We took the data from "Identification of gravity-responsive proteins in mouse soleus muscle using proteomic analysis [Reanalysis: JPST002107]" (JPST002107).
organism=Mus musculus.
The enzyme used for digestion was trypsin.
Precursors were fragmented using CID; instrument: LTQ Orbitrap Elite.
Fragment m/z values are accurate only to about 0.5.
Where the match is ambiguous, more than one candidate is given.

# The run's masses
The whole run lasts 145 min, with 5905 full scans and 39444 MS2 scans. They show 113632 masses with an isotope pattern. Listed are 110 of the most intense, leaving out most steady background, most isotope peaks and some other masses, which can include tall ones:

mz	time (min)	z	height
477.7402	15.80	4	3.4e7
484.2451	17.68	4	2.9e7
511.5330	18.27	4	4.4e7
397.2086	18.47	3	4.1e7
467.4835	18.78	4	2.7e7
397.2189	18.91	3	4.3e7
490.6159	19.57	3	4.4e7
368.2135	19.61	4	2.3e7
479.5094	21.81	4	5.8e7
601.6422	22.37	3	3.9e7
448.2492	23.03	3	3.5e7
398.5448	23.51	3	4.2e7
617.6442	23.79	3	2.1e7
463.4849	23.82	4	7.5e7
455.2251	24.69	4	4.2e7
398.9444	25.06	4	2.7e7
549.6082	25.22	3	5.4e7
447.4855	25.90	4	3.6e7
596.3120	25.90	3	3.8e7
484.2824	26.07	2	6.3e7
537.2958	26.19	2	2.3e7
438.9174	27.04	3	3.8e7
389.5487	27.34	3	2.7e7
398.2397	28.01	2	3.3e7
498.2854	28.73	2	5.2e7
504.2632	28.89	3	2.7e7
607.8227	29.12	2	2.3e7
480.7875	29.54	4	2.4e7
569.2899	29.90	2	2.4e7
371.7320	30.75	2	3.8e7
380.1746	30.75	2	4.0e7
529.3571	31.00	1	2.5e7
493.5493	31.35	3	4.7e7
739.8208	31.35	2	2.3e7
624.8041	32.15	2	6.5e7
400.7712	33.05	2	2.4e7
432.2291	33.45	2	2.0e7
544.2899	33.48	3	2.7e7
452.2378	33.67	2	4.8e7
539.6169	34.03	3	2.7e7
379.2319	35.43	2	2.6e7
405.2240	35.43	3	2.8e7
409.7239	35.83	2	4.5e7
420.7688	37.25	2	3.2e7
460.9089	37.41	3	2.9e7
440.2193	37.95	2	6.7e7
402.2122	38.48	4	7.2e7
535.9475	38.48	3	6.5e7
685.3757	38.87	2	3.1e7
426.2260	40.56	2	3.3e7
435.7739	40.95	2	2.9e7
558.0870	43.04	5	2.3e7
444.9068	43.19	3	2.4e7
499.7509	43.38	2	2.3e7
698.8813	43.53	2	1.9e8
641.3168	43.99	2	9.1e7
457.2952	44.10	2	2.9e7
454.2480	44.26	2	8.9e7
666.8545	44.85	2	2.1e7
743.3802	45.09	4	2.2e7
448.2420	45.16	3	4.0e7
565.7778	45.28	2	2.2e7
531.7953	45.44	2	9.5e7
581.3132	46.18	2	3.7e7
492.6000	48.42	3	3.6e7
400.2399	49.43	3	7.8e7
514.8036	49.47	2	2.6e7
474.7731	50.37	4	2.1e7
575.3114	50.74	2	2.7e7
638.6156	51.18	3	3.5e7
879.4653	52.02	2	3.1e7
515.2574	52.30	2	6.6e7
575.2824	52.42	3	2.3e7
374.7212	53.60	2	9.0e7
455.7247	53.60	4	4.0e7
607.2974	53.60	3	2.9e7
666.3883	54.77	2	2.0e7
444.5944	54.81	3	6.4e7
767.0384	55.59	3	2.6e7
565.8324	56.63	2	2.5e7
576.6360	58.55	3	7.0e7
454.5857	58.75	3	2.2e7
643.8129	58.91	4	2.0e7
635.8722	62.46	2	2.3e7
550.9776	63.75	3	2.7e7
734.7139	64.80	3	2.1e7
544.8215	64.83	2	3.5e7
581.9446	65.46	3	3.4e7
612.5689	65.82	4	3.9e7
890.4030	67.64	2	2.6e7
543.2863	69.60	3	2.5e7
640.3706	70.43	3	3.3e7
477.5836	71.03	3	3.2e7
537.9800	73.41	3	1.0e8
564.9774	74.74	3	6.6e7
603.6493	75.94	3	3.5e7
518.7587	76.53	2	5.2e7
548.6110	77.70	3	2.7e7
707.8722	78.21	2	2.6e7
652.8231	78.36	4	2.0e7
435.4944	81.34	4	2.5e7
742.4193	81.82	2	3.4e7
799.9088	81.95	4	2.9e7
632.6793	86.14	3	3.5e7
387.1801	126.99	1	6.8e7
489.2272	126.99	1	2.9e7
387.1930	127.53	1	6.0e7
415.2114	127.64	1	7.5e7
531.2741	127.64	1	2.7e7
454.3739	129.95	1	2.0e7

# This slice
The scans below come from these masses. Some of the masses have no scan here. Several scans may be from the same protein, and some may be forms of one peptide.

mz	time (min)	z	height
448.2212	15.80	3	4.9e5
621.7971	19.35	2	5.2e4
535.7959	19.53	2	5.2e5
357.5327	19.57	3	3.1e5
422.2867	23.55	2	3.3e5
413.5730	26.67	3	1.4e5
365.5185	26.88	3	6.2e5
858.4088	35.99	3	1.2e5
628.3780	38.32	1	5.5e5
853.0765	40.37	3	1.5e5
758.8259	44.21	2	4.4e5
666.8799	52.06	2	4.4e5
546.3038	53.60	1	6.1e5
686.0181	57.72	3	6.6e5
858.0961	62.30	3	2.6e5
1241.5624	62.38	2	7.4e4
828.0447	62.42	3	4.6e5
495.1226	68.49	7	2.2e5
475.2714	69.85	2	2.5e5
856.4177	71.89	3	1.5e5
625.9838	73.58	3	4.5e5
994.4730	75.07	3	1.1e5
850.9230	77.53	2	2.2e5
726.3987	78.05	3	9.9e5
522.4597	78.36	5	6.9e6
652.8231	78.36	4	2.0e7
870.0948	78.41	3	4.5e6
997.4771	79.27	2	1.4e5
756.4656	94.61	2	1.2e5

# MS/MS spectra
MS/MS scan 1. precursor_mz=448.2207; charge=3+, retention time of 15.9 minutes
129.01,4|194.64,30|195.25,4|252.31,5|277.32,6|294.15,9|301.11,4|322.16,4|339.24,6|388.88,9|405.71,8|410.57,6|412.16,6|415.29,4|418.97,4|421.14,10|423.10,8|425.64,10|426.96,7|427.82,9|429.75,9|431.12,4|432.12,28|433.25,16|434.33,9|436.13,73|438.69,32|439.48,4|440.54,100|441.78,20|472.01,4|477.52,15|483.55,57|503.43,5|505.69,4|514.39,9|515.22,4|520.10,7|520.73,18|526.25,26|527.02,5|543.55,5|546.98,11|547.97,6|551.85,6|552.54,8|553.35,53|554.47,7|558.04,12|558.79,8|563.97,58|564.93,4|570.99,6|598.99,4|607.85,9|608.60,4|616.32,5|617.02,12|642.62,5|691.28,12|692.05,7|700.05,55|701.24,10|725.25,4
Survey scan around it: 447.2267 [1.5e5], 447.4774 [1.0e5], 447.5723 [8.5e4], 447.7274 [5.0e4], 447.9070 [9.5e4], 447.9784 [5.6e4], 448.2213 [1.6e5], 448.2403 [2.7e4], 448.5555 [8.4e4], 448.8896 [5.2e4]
Peptide: no confident match

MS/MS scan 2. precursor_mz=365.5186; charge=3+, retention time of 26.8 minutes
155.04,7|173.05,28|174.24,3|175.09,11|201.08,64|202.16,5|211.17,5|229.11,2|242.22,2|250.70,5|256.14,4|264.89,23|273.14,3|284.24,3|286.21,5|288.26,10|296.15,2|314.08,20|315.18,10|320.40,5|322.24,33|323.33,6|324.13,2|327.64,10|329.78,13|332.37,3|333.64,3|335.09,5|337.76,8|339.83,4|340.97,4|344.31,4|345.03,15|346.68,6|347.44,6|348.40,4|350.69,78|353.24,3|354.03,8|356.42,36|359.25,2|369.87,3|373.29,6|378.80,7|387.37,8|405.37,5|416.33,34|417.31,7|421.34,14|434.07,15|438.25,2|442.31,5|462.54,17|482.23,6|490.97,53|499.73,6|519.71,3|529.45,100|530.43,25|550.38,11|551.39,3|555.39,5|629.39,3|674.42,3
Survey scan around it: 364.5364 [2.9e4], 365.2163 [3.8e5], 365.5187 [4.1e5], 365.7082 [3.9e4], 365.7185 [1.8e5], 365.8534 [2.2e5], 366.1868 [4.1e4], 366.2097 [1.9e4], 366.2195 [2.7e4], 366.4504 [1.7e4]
Peptide: [Carbamidomethyl]-GGNMKEVFR, 40%; GGNM[Carbamidomethyl]KEVFR, 30%
Source protein: Creatine kinase M-type (Ckm, P07310), if the peptide is right
Peak identities (first sequence):
mz,ion
175.09,y1
286.21,b3
322.24,y2
327.64,y8+++
337.76,b6++
421.34,y3
462.54,y7++
490.97,y8++
550.38,y4
551.39,y4 13C
674.42,b6

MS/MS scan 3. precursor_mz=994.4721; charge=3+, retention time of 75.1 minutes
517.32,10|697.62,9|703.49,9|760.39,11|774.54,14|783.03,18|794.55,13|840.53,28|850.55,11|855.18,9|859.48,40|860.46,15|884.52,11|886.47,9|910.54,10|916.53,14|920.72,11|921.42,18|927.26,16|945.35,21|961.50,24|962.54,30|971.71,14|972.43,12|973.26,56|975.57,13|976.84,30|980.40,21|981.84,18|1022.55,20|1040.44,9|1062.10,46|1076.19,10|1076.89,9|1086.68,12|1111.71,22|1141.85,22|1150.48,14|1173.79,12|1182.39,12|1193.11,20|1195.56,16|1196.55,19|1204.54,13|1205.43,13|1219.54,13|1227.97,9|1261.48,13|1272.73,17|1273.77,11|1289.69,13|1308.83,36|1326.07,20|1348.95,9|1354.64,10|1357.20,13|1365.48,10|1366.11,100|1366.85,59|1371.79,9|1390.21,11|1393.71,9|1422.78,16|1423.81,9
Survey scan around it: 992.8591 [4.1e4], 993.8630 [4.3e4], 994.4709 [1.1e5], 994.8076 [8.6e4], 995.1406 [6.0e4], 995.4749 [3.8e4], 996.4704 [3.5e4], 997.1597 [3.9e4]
Peptide: HIDC[Carbamidomethyl]AYVYQN[Deamidated]ESEVGEAIQEKIQEK, 75%
Source protein: aldose reductase (Akr1b10, Q8BIV6), if the peptide is right
Peak identities:
mz,ion
517.32,y4
760.39,b6
774.54,y6
794.55,y14++
859.48,b7
860.46,b7 13C
916.53,y16++
1022.55,b8
1040.44,b18++
1062.10,y18++
1086.68,y9
1111.71,y19++
1150.48,b9
1193.11,y20++
1272.73,y11
1273.77,y11 13C
1289.69,b22++
1308.83,y22++
1366.11,y23++
1371.79,y12
1422.78,y24++

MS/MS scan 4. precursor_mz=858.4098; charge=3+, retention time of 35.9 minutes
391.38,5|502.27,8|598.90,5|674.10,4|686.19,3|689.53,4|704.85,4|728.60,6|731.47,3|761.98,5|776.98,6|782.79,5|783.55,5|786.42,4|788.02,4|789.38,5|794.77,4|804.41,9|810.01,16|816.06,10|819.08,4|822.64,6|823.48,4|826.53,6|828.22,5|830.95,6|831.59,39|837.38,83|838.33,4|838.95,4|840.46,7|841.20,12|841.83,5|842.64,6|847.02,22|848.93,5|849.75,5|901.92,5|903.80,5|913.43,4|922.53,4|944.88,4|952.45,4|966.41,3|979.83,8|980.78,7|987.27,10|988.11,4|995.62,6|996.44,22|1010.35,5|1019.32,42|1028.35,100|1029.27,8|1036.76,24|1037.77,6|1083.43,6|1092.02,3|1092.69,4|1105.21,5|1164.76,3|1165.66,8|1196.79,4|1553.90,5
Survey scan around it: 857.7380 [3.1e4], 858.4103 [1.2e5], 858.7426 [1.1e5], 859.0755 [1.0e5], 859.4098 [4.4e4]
Peptide: LNYKPQEEYPDLSKHNN[Deamidated]HM[Oxidation]AK, 65%; LNYKPQEEYPDLSKHN[Deamidated]NHM[Oxidation]AK, 30%
Source protein: Creatine kinase M-type (Ckm, P07310)
Peak identities (first sequence):
mz,ion
391.38,b3
598.90,y10++
689.53,b11++
704.85,y12++
789.38,b13++
810.01,b20+++
996.44,y8
1019.32,y17-H2O++ or y17-NH3++
1028.35,y17++
1036.76,b17++
1083.43,y9
1092.02,y18++
1105.21,b18++
1165.66,b9

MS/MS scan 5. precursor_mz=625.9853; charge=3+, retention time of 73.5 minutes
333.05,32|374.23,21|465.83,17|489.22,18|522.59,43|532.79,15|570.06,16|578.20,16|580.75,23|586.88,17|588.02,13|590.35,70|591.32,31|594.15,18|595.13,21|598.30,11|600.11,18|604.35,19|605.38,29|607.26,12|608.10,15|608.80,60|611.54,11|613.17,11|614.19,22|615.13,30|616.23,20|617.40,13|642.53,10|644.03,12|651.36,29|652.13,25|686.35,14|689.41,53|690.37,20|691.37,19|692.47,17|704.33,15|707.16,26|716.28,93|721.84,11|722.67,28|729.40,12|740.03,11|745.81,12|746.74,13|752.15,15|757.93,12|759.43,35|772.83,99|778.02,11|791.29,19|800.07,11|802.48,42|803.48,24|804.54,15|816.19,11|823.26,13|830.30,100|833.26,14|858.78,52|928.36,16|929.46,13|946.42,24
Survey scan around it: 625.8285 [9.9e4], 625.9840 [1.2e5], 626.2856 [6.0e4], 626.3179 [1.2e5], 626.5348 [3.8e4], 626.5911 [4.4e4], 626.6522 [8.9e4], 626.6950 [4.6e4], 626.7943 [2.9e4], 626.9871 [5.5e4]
Peptide: [Acetyl]-DIVMSQSPSSLAVSVGEK, 90%
Source protein: Aberrantly recombined kappa chain Vk8/J1 region (A2N494)
Peak identities:
mz,ion
333.05,y3
580.75,y12++
689.41,y7
690.37,y7 13C
716.28,b6
772.83,b15++
802.48,y8

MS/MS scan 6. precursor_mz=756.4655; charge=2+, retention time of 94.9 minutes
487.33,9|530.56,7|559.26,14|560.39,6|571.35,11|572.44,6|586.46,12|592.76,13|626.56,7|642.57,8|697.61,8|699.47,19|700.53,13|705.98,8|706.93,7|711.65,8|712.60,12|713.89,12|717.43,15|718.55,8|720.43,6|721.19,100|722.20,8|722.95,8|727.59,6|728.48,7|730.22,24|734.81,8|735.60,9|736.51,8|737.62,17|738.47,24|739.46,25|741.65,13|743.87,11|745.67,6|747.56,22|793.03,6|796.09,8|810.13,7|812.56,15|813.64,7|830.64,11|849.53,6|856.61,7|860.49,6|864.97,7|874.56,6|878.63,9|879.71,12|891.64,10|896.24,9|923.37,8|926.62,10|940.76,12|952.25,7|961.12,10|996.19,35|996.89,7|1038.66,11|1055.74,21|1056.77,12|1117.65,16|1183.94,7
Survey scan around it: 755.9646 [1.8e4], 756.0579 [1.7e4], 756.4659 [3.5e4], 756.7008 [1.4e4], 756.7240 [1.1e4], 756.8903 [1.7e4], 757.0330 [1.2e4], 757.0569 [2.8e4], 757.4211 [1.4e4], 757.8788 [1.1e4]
Peptide: [Carbamyl]-ATLKDQLIVNLLK, 65%
Source protein: L-lactate dehydrogenase A chain (Ldha, P06151), if the peptide is right
Peak identities:
mz,ion
487.33,y4
586.46,y5
699.47,y6
747.56,precursor-H2O++
812.56,y7
926.62,b8
940.76,y8
1038.66,y9-NH3
1055.74,y9
1056.77,y9 13C
1183.94,y10

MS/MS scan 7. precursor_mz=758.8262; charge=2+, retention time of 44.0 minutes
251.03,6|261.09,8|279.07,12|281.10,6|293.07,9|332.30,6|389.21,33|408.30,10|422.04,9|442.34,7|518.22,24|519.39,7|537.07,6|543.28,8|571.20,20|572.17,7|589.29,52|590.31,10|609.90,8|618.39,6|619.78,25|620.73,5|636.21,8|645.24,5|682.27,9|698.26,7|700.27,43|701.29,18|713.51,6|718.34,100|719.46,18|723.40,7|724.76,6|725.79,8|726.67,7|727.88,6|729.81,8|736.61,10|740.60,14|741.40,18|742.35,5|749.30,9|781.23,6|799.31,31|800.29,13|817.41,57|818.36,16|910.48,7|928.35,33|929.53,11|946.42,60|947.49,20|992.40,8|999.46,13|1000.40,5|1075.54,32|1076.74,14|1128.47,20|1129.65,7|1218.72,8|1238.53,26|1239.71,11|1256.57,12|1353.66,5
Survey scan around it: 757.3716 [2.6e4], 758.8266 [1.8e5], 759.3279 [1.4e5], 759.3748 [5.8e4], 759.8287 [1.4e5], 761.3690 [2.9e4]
Peptide: YDYEEVEAEGANK, 99%
Source protein: Phosphoglucomutase-1 (Pgm1, Q9D0F9)
Peak identities:
mz,ion
251.03,a2
261.09,b2-H2O or y2
279.07,b2
332.30,y3
389.21,y4
442.34,b3
518.22,y5
519.39,y5 13C
543.28,a4
571.20,b4
589.29,y6
590.31,y6 13C
619.78,y11++
682.27,b5-H2O
700.27,b5
718.34,y7
719.46,y7 13C
781.23,b6-H2O
799.31,b6
800.29,b6 13C
817.41,y8
818.36,y8 13C
910.48,b7-H2O
928.35,b7
929.53,b7 13C
946.42,y9
947.49,y9 13C
999.46,b8
1000.40,b8 13C
1075.54,y10
1076.74,y10 13C
1128.47,b9
1129.65,b9 13C
1238.53,y11
1239.71,y11 13C
1256.57,b11
1353.66,y12

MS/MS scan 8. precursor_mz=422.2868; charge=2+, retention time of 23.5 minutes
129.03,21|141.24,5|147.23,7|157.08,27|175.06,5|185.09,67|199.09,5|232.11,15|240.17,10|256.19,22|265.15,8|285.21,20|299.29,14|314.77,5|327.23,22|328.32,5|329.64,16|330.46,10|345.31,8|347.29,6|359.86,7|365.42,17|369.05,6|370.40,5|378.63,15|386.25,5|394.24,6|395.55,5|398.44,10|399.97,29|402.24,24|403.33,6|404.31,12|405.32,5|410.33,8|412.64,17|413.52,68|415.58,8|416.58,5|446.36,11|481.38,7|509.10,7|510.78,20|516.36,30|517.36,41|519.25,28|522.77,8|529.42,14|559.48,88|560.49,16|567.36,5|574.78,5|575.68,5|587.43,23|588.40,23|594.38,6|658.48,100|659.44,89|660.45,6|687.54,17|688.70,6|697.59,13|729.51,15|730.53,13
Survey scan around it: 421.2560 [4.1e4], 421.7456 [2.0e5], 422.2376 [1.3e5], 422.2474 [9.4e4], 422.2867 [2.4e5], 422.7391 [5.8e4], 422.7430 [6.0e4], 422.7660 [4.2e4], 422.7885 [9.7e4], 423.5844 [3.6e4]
Peptide: [Carbamidomethyl]-VKIVTVK, 80%
Source protein: Phosphoglucomutase-1 (Pgm1, Q9D0F9), if the peptide is right
Peak identities:
mz,ion
129.03,a1 or y1-H2O
147.23,y1
157.08,b1
285.21,b2
347.29,y3
370.40,a3
398.44,b3
413.52,precursor-H2O++
446.36,y4
559.48,y5
560.49,y5 13C
687.54,y6
688.70,y6 13C
697.59,b6

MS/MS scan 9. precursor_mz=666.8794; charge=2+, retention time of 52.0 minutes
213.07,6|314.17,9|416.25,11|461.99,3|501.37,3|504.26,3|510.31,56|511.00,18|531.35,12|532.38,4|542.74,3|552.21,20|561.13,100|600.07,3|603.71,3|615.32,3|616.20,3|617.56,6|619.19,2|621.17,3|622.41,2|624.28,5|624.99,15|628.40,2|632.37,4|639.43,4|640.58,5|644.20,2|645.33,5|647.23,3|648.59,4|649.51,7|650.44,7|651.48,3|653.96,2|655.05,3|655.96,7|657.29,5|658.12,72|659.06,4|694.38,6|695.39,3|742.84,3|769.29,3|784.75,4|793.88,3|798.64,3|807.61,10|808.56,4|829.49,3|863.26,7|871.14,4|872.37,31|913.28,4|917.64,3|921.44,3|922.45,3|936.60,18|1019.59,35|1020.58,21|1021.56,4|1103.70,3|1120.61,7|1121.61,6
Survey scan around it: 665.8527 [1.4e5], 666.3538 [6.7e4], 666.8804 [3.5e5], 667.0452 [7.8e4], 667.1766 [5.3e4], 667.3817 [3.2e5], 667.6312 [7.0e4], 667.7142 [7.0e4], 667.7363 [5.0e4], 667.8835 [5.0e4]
Peptide: VLTPDLYN[Deamidated]KLR, 99%
Source protein: Creatine kinase M-type (Ckm, P07310)
Peak identities:
mz,ion
213.07,b2
314.17,b3
416.25,y3
510.31,y8++
531.35,y4
532.38,y4 13C
561.13,y9++
639.43,b6
658.12,precursor-H2O++
694.38,y5
695.39,y5 13C
807.61,y6
808.56,y6 13C
922.45,y7
1019.59,y8
1020.58,y8 13C
1120.61,y9
1121.61,y9 13C

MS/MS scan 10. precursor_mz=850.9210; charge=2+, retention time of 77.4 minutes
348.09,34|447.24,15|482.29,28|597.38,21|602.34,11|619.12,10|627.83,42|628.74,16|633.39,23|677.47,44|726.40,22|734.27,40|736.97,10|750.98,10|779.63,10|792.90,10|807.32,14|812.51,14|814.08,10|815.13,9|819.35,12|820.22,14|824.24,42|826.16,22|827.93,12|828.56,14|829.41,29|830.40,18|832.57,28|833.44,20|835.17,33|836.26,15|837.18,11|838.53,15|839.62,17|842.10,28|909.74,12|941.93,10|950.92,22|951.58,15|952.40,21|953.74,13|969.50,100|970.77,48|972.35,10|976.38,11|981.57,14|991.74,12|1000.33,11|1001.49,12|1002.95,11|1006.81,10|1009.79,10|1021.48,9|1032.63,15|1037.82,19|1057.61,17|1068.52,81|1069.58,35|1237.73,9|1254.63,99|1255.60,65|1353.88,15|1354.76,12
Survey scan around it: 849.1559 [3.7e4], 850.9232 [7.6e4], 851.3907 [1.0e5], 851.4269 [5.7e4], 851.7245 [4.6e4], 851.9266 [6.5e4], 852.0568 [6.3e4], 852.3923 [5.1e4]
Peptide: SFLVWVNEEDH[Carbamidomethyl]LR, 70%
Source protein: Creatine kinase M-type (Ckm, P07310), if the peptide is right
Peak identities:
mz,ion
348.09,b3
447.24,b4
482.29,y3
597.38,y4
627.83,y9++
633.39,b5
677.47,y10++
726.40,y5
734.27,y11++
828.56,b7-H2O
829.41,b7-NH3
830.40,b7-NH3 13C
842.10,precursor-H2O++
969.50,y7
1068.52,y8
1069.58,y8 13C
1254.63,y9
1255.60,y9 13C

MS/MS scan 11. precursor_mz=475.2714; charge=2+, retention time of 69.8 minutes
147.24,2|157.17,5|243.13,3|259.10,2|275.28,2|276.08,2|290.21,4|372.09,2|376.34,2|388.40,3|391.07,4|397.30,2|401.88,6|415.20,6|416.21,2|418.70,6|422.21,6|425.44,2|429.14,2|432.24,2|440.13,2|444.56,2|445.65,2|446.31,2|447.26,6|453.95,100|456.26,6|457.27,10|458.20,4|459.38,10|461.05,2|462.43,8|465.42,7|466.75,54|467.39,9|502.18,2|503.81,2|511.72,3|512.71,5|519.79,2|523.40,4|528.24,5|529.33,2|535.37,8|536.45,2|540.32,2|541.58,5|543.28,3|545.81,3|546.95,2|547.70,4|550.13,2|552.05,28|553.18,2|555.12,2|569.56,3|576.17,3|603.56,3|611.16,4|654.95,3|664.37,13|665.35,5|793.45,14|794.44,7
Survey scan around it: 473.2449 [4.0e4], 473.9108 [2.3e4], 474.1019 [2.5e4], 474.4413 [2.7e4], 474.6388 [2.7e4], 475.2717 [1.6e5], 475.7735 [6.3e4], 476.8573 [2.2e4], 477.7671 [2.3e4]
Peptide: [Carbamyl]-IEEIFKK, 90%
Source protein: Creatine kinase M-type (Ckm, P07310)
Peak identities:
mz,ion
147.24,y1
157.17,b1
415.20,b3
416.21,b3 13C
422.21,y3
466.75,precursor-H2O++
528.24,b4
529.33,b4 13C
535.37,y4
536.45,y4 13C
664.37,y5
665.35,y5 13C
793.45,y6
794.44,y6 13C

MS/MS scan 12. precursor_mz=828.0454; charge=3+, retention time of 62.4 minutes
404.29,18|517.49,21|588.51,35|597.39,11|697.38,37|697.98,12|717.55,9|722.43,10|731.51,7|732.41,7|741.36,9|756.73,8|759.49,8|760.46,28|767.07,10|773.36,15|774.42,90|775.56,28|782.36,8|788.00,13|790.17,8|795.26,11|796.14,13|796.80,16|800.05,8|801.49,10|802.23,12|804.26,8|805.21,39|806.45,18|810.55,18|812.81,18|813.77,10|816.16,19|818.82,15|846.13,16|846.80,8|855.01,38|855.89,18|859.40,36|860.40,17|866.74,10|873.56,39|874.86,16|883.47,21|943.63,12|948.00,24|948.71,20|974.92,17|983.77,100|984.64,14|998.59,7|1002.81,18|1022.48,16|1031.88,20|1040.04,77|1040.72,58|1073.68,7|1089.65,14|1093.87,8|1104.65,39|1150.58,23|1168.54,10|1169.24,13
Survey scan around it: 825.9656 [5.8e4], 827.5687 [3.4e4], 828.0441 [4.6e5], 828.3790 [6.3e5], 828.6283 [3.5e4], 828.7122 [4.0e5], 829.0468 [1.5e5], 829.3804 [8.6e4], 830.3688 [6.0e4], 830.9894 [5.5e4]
Peptide: HIDC[Carbamidomethyl]AYVYQNESEVGEAIQEK, 99%
Source protein: aldose reductase (Akr1b10, Q8BIV6)
Peak identities:
mz,ion
404.29,y3
517.49,y4
588.51,y5
597.39,b5
697.38,b11++
717.55,y6
760.46,b6
774.42,y7
775.56,y7 13C
805.21,b13++
812.81,y14++
846.13,b14-H2O++
855.01,b14++
859.40,b7
860.40,b7 13C
873.56,y8
883.47,b15++
943.63,y16++
948.00,b16++
983.77,b17++
1022.48,b8
1040.04,b18++
1089.65,y10
1150.58,b9
1168.54,b20++

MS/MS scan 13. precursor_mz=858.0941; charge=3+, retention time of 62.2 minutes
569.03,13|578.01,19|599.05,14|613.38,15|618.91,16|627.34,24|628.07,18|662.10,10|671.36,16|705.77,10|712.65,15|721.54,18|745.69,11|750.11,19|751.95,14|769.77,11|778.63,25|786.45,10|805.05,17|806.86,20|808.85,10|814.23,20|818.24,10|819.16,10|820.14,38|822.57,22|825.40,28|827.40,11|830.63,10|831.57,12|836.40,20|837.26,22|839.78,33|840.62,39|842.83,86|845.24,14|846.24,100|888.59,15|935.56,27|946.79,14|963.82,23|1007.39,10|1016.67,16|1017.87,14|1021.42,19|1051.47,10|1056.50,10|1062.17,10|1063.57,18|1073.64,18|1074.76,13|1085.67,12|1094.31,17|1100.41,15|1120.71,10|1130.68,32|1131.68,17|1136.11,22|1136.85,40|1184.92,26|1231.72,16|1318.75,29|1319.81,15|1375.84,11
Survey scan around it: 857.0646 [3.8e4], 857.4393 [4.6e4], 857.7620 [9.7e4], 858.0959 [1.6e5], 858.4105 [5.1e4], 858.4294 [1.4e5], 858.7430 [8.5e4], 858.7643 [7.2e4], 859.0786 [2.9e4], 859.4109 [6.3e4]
Peptide: WNTEDK[Carboxymethyl]VSHVSTGGGASLELLEGK, 30%
Source protein: Phosphoglycerate kinase 1 (Pgk1, P09411), if the peptide is right
Peak identities:
mz,ion
628.07,b10++
671.36,b11++ or y6-NH3
842.83,b16++
888.59,y8
1016.67,y10
1073.64,y11
1074.76,y11 13C
1120.71,b21++
1130.68,y12
1131.68,y12 13C
1136.85,y22++
1231.72,y13
1318.75,y14
1319.81,y14 13C

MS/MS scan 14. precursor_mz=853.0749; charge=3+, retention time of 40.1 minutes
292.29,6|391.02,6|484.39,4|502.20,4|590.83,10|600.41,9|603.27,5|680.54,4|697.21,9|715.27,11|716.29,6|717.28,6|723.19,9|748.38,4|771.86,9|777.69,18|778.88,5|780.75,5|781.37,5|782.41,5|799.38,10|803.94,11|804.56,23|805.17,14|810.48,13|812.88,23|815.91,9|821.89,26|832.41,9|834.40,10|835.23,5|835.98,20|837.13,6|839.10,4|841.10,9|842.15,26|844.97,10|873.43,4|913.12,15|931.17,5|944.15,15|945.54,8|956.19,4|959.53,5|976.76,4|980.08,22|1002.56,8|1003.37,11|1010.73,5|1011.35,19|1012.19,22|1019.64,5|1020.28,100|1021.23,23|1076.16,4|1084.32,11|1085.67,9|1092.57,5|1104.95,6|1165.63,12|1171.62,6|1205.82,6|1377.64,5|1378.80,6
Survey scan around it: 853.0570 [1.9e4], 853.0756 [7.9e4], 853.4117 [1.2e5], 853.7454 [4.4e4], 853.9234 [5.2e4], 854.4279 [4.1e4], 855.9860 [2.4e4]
Peptide: LNYKPQEEYPDLSKHN[Deamidated]NHMAK, 75%; LNYKPQEEYPDLSKHNN[Deamidated]HMAK, 20%
Source protein: Creatine kinase M-type (Ckm, P07310)
Peak identities (first sequence):
mz,ion
391.02,b3
590.83,y10++
600.41,y5
697.21,y6-H2O or y12++
715.27,y6
716.29,y6 13C
723.19,y18+++
804.56,b20+++
873.43,b7
913.12,b15-H2O++
1002.56,b8
1020.28,y17++
1084.32,y18++
1104.95,b18++
1165.63,y19++ or b9
1377.64,b11

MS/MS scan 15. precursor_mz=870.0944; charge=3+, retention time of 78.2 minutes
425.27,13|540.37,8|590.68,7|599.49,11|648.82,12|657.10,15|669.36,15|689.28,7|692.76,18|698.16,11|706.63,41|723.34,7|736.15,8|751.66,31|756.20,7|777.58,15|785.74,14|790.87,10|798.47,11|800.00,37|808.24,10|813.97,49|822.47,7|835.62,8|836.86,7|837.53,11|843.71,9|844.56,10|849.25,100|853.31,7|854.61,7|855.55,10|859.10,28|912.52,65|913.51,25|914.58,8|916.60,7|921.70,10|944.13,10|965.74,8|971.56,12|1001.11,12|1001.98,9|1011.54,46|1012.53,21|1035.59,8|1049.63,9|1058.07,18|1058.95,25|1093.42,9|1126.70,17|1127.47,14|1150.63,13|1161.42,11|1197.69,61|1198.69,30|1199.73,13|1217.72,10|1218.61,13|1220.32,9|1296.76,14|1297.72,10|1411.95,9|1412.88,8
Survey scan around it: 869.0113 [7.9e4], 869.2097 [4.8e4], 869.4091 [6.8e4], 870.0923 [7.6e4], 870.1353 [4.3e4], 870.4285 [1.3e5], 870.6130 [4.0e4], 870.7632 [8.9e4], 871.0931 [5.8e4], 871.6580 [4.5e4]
Peptide: GIWHNDNKSFLVWVNEEDHLR, 99%
Source protein: Creatine kinase M-type (Ckm, P07310)
Peak identities:
mz,ion
425.27,y3
540.37,y4
599.49,y9++
648.82,y10++
657.10,b11++
669.36,y5
706.63,b12++
723.34,b6
751.66,y18+++
798.47,y6
822.47,y13++
837.53,b7
849.25,b14++
912.52,y7
913.51,y7 13C
965.74,b8
1001.11,y16++
1011.54,y8
1012.53,y8 13C
1058.07,y17++
1126.70,y18++
1161.42,b19++
1197.69,y9
1198.69,y9 13C
1217.72,b20++
1296.76,y10
1297.72,y10 13C
1411.95,b12
1412.88,b12 13C

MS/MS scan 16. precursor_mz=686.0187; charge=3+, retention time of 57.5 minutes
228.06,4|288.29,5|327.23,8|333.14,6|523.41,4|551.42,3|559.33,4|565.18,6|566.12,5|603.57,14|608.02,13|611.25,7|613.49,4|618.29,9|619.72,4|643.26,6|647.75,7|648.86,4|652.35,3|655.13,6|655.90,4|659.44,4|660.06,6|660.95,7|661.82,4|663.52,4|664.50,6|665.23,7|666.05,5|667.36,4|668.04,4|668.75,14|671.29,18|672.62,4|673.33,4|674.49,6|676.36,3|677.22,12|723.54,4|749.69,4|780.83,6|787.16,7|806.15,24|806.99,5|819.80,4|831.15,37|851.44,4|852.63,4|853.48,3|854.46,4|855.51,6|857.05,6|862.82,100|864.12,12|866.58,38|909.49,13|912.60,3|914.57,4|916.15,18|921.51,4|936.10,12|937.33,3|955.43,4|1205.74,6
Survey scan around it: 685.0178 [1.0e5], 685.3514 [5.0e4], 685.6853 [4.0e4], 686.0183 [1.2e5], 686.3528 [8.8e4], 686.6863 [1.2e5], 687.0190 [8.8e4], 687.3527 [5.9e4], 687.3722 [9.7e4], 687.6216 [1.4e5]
Peptide: [Carbamidomethyl]-FKLNYKPQEEYPDLSK, 55%; FK[Carbamidomethyl]LNYKPQEEYPDLSK, 20%
Source protein: Creatine kinase M-type (Ckm, P07310), if the peptide is right
Peak identities (first sequence):
mz,ion
333.14,b2
559.33,y5
603.57,y10++ or b9++
618.29,y15+++
667.36,y11++
723.54,b5
806.15,y13++
855.51,b13++
862.82,y14++
955.43,b15++

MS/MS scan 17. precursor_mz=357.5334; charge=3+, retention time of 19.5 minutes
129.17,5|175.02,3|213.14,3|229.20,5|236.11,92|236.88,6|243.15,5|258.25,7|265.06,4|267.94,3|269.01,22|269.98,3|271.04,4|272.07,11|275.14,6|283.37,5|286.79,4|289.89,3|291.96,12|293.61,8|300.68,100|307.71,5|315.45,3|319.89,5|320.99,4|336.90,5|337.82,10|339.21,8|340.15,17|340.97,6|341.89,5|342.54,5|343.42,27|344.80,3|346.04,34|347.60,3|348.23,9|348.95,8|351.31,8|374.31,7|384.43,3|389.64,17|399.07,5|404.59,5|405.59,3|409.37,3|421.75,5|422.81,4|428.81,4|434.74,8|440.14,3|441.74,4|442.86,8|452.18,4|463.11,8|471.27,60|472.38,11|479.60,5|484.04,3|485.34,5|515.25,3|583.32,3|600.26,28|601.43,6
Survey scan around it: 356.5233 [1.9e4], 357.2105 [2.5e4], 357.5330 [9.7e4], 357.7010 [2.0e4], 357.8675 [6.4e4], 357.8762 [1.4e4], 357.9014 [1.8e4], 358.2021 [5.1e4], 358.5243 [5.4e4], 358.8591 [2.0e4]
Peptide: [Carbamyl]-VAEKEPINK, 85%
Source protein: Isoform 3 of Active breakpoint cluster region-related protein (Abr, Q5SSL4-3) (or a close relative)
Peak identities:
mz,ion
236.11,y4++ or b4++
300.68,y5++ or b5++
340.15,b6-H2O++
374.31,y3
471.27,y4 or b4
600.26,b5 or y5

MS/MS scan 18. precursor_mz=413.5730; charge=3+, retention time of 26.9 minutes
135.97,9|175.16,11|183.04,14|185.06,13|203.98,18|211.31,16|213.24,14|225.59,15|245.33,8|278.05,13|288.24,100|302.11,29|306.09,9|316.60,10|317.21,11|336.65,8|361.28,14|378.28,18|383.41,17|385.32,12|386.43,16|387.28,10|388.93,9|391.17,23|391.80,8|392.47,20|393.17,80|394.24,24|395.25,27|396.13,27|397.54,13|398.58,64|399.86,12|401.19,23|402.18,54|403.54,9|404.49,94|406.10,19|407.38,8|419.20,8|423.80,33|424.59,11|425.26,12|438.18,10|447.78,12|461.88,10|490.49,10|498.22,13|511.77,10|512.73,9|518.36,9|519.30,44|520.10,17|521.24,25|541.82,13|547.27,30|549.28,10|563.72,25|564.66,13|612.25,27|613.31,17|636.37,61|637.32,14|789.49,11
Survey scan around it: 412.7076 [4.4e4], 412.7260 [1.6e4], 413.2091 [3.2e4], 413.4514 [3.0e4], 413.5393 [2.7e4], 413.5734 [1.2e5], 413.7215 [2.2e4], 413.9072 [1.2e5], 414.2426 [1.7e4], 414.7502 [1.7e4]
Peptide: unknown

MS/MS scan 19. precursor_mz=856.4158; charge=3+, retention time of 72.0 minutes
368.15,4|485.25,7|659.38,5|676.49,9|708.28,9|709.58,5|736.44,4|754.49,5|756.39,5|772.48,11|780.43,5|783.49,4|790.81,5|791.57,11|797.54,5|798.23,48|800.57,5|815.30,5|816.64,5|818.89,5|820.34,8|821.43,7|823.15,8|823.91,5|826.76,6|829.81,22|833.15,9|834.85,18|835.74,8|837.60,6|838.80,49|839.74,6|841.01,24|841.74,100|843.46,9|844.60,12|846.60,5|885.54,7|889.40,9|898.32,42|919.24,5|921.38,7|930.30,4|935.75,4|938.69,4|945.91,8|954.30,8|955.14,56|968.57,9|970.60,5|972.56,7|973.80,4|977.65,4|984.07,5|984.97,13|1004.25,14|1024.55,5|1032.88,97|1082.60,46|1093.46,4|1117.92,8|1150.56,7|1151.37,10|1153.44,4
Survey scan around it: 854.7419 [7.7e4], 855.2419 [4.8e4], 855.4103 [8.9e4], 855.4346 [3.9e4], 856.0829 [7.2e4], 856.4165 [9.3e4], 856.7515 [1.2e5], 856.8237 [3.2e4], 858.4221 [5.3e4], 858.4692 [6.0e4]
Peptide: SGSTAVGVLISPQ[Deamidated]HTYFINC[Carbamidomethyl]GDSR, 90%
Source protein: Protein phosphatase 1A (Ppm1a, P49443)
Peak identities:
mz,ion
659.38,b8
708.28,y6
754.49,b9-H2O
772.48,b9
791.57,b16-H2O++
798.23,y13++
800.57,b16++
833.15,y14-H2O++
841.74,y14++
885.54,b10
889.40,y15-H2O++
898.32,y15++
955.14,y16++
968.57,y8
972.56,b11
1032.88,y18++
1082.60,y19++
1117.92,y20++

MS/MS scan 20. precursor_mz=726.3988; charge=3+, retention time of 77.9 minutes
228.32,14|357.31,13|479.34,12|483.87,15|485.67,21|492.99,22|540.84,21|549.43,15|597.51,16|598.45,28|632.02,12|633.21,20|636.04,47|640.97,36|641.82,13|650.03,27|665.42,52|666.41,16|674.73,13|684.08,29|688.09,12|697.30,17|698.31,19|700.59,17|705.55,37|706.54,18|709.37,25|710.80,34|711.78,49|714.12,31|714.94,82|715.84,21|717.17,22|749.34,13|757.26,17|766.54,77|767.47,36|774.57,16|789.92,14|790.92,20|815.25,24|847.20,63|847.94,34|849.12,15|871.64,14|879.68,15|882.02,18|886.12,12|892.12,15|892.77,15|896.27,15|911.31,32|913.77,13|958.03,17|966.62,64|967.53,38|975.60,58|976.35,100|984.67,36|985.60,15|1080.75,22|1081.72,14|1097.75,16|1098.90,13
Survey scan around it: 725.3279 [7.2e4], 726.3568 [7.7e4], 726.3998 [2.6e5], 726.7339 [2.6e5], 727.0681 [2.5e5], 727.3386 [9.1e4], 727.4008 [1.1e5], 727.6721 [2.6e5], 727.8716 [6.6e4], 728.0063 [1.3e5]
Peptide: [Carbamidomethyl]-AVEKLSVEALNSLTGEFKGK, 65%
Source protein: Creatine kinase M-type (Ckm, P07310), if the peptide is right
Peak identities:
mz,ion
228.32,b2
357.31,b3
479.34,y4
483.87,y9++ or b9-H2O++
492.99,b9++
549.43,b10++
597.51,y11++ or b11-H2O++
598.45,b5
633.21,y12++
640.97,b12-H2O++
650.03,b12++
665.42,y6
666.41,y6 13C
684.08,y19+++
757.26,b14++
766.54,y7
767.47,y7 13C
847.20,y16++
879.68,y8
911.31,y17++
966.62,y9
967.53,y9 13C
975.60,y18++
984.67,b9
985.60,b9 13C
1080.75,y10
1081.72,y10 13C
1097.75,b10
1098.90,b10 13C

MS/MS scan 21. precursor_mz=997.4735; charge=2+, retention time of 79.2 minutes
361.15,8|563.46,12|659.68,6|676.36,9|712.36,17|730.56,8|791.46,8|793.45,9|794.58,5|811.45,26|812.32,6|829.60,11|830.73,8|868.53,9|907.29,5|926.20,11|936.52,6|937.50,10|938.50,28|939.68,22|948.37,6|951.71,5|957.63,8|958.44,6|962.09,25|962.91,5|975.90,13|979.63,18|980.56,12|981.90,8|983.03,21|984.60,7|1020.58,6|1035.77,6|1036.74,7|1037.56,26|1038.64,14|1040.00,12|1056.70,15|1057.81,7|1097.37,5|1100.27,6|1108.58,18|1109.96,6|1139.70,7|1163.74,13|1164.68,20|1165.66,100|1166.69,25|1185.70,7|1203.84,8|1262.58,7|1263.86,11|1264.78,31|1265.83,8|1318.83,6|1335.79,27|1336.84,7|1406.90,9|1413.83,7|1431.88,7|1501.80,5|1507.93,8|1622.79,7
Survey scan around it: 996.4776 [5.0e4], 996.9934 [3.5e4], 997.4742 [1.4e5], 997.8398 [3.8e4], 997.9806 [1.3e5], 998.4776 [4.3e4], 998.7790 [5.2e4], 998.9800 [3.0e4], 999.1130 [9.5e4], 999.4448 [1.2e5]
Peptide: GTGGVDTAAVGAVFDISN[Deamidated]ADR, 95%
Source protein: Creatine kinase M-type (Ckm, P07310)
Peak identities:
mz,ion
563.46,y5
676.36,y6
712.36,b9-H2O
730.56,b9
791.46,y7
811.45,b10-H2O
812.32,b10-H2O 13C
829.60,b10
868.53,b11-H2O
938.50,y8
957.63,b12
958.44,b12 13C
1020.58,y9-NH3
1037.56,y9
1056.70,b13
1057.81,b13 13C
1108.58,y10
1165.66,y11
1166.69,y11 13C
1185.70,b14-H2O
1203.84,b14
1264.78,y12
1265.83,y12 13C
1335.79,y13
1336.84,y13 13C
1406.90,y14
1413.83,b16-H2O
1431.88,b16
1501.80,b17-NH3
1507.93,y15
1622.79,y16

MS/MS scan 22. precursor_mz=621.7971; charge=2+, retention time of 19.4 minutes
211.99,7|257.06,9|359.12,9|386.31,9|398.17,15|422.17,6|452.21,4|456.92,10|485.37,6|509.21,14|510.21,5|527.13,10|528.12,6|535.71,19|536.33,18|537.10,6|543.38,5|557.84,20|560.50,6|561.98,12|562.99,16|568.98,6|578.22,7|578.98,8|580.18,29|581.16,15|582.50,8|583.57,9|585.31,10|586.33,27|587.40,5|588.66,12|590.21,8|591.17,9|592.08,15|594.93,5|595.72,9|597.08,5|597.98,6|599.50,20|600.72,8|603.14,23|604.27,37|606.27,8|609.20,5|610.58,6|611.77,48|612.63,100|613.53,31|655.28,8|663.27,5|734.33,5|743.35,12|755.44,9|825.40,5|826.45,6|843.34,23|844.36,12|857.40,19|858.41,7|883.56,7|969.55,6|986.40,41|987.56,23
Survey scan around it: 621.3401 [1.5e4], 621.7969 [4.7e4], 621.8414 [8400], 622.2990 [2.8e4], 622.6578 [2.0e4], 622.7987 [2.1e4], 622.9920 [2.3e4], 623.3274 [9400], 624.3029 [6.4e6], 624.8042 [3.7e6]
Peptide: AK[Carbamidomethyl]ENYAGNYR, 40%; [Carbamidomethyl]-AKENYAGNYR, 30%
Source protein: Myosin-binding protein C, slow-type (Mybpc1, A0A571BEN1), if the peptide is right
Peak identities (first sequence):
mz,ion
257.06,b2
386.31,b3
452.21,y3
509.21,y4
510.21,y4 13C
580.18,y5
586.33,y9++
612.63,precursor-H2O++
663.27,b5
734.33,b6
743.35,y6
857.40,y7
858.41,y7 13C
986.40,y8
987.56,y8 13C

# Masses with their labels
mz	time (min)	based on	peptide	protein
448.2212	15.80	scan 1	unknown	-
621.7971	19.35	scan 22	AK[Carbamidomethyl]ENYAGNYR (only a guess)	Mybpc1, if the peptide is right
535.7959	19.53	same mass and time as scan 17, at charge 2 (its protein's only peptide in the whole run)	[Carbamyl]-VAEKEPINK	Abr (or a close relative) (rests on one peptide)
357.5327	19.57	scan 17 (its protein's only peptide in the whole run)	[Carbamyl]-VAEKEPINK	Abr (or a close relative) (rests on one peptide)
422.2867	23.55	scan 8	[Carbamidomethyl]-VKIVTVK (uncertain)	Pgm1, if the peptide is right
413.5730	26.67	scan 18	unknown	-
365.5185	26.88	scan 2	[Carbamidomethyl]-GGNMKEVFR (only a guess)	Ckm, if the peptide is right
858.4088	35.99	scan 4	LNYKPQEEYPDLSKHNN[Deamidated]HM[Oxidation]AK (site uncertain)	Ckm
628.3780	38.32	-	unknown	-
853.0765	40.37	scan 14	LNYKPQEEYPDLSKHN[Deamidated]NHMAK (site uncertain)	Ckm
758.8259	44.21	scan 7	YDYEEVEAEGANK	Pgm1
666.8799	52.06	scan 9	VLTPDLYN[Deamidated]KLR	Ckm
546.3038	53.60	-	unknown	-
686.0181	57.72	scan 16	[Carbamidomethyl]-FKLNYKPQEEYPDLSK (uncertain)	Ckm, if the peptide is right
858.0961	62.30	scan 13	WNTEDK[Carboxymethyl]VSHVSTGGGASLELLEGK (only a guess)	Pgk1, if the peptide is right
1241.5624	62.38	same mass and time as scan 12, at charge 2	HIDC[Carbamidomethyl]AYVYQNESEVGEAIQEK	Akr1b10
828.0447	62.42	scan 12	HIDC[Carbamidomethyl]AYVYQNESEVGEAIQEK	Akr1b10
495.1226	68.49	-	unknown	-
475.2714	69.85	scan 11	[Carbamyl]-IEEIFKK	Ckm
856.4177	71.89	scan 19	SGSTAVGVLISPQ[Deamidated]HTYFINC[Carbamidomethyl]GDSR	Ppm1a
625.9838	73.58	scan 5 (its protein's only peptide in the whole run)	[Acetyl]-DIVMSQSPSSLAVSVGEK	Aberrantly recombined kappa chain Vk8/J1 region (A2N494) (rests on one peptide)
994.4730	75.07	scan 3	HIDC[Carbamidomethyl]AYVYQN[Deamidated]ESEVGEAIQEKIQEK (uncertain)	Akr1b10, if the peptide is right
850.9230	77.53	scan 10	SFLVWVNEEDH[Carbamidomethyl]LR (uncertain)	Ckm, if the peptide is right
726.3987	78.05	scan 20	[Carbamidomethyl]-AVEKLSVEALNSLTGEFKGK (uncertain)	Ckm, if the peptide is right
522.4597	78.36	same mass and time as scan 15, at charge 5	GIWHNDNKSFLVWVNEEDHLR	Ckm
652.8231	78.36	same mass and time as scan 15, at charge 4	GIWHNDNKSFLVWVNEEDHLR	Ckm
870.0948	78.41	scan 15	GIWHNDNKSFLVWVNEEDHLR	Ckm
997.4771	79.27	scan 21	GTGGVDTAAVGAVFDISN[Deamidated]ADR	Ckm
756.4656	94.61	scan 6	[Carbamyl]-ATLKDQLIVNLLK (uncertain)	Ldha, if the peptide is right

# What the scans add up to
- Scans 4, 9, 11, 14, 15 and 21: 5 peptides of Creatine kinase M-type (Ckm, P07310). These scans cover residues 12-43, 216-236, 260-266 and 321-341 of its 381 residues. Scans 2, 10, 16 and 20 may belong here too.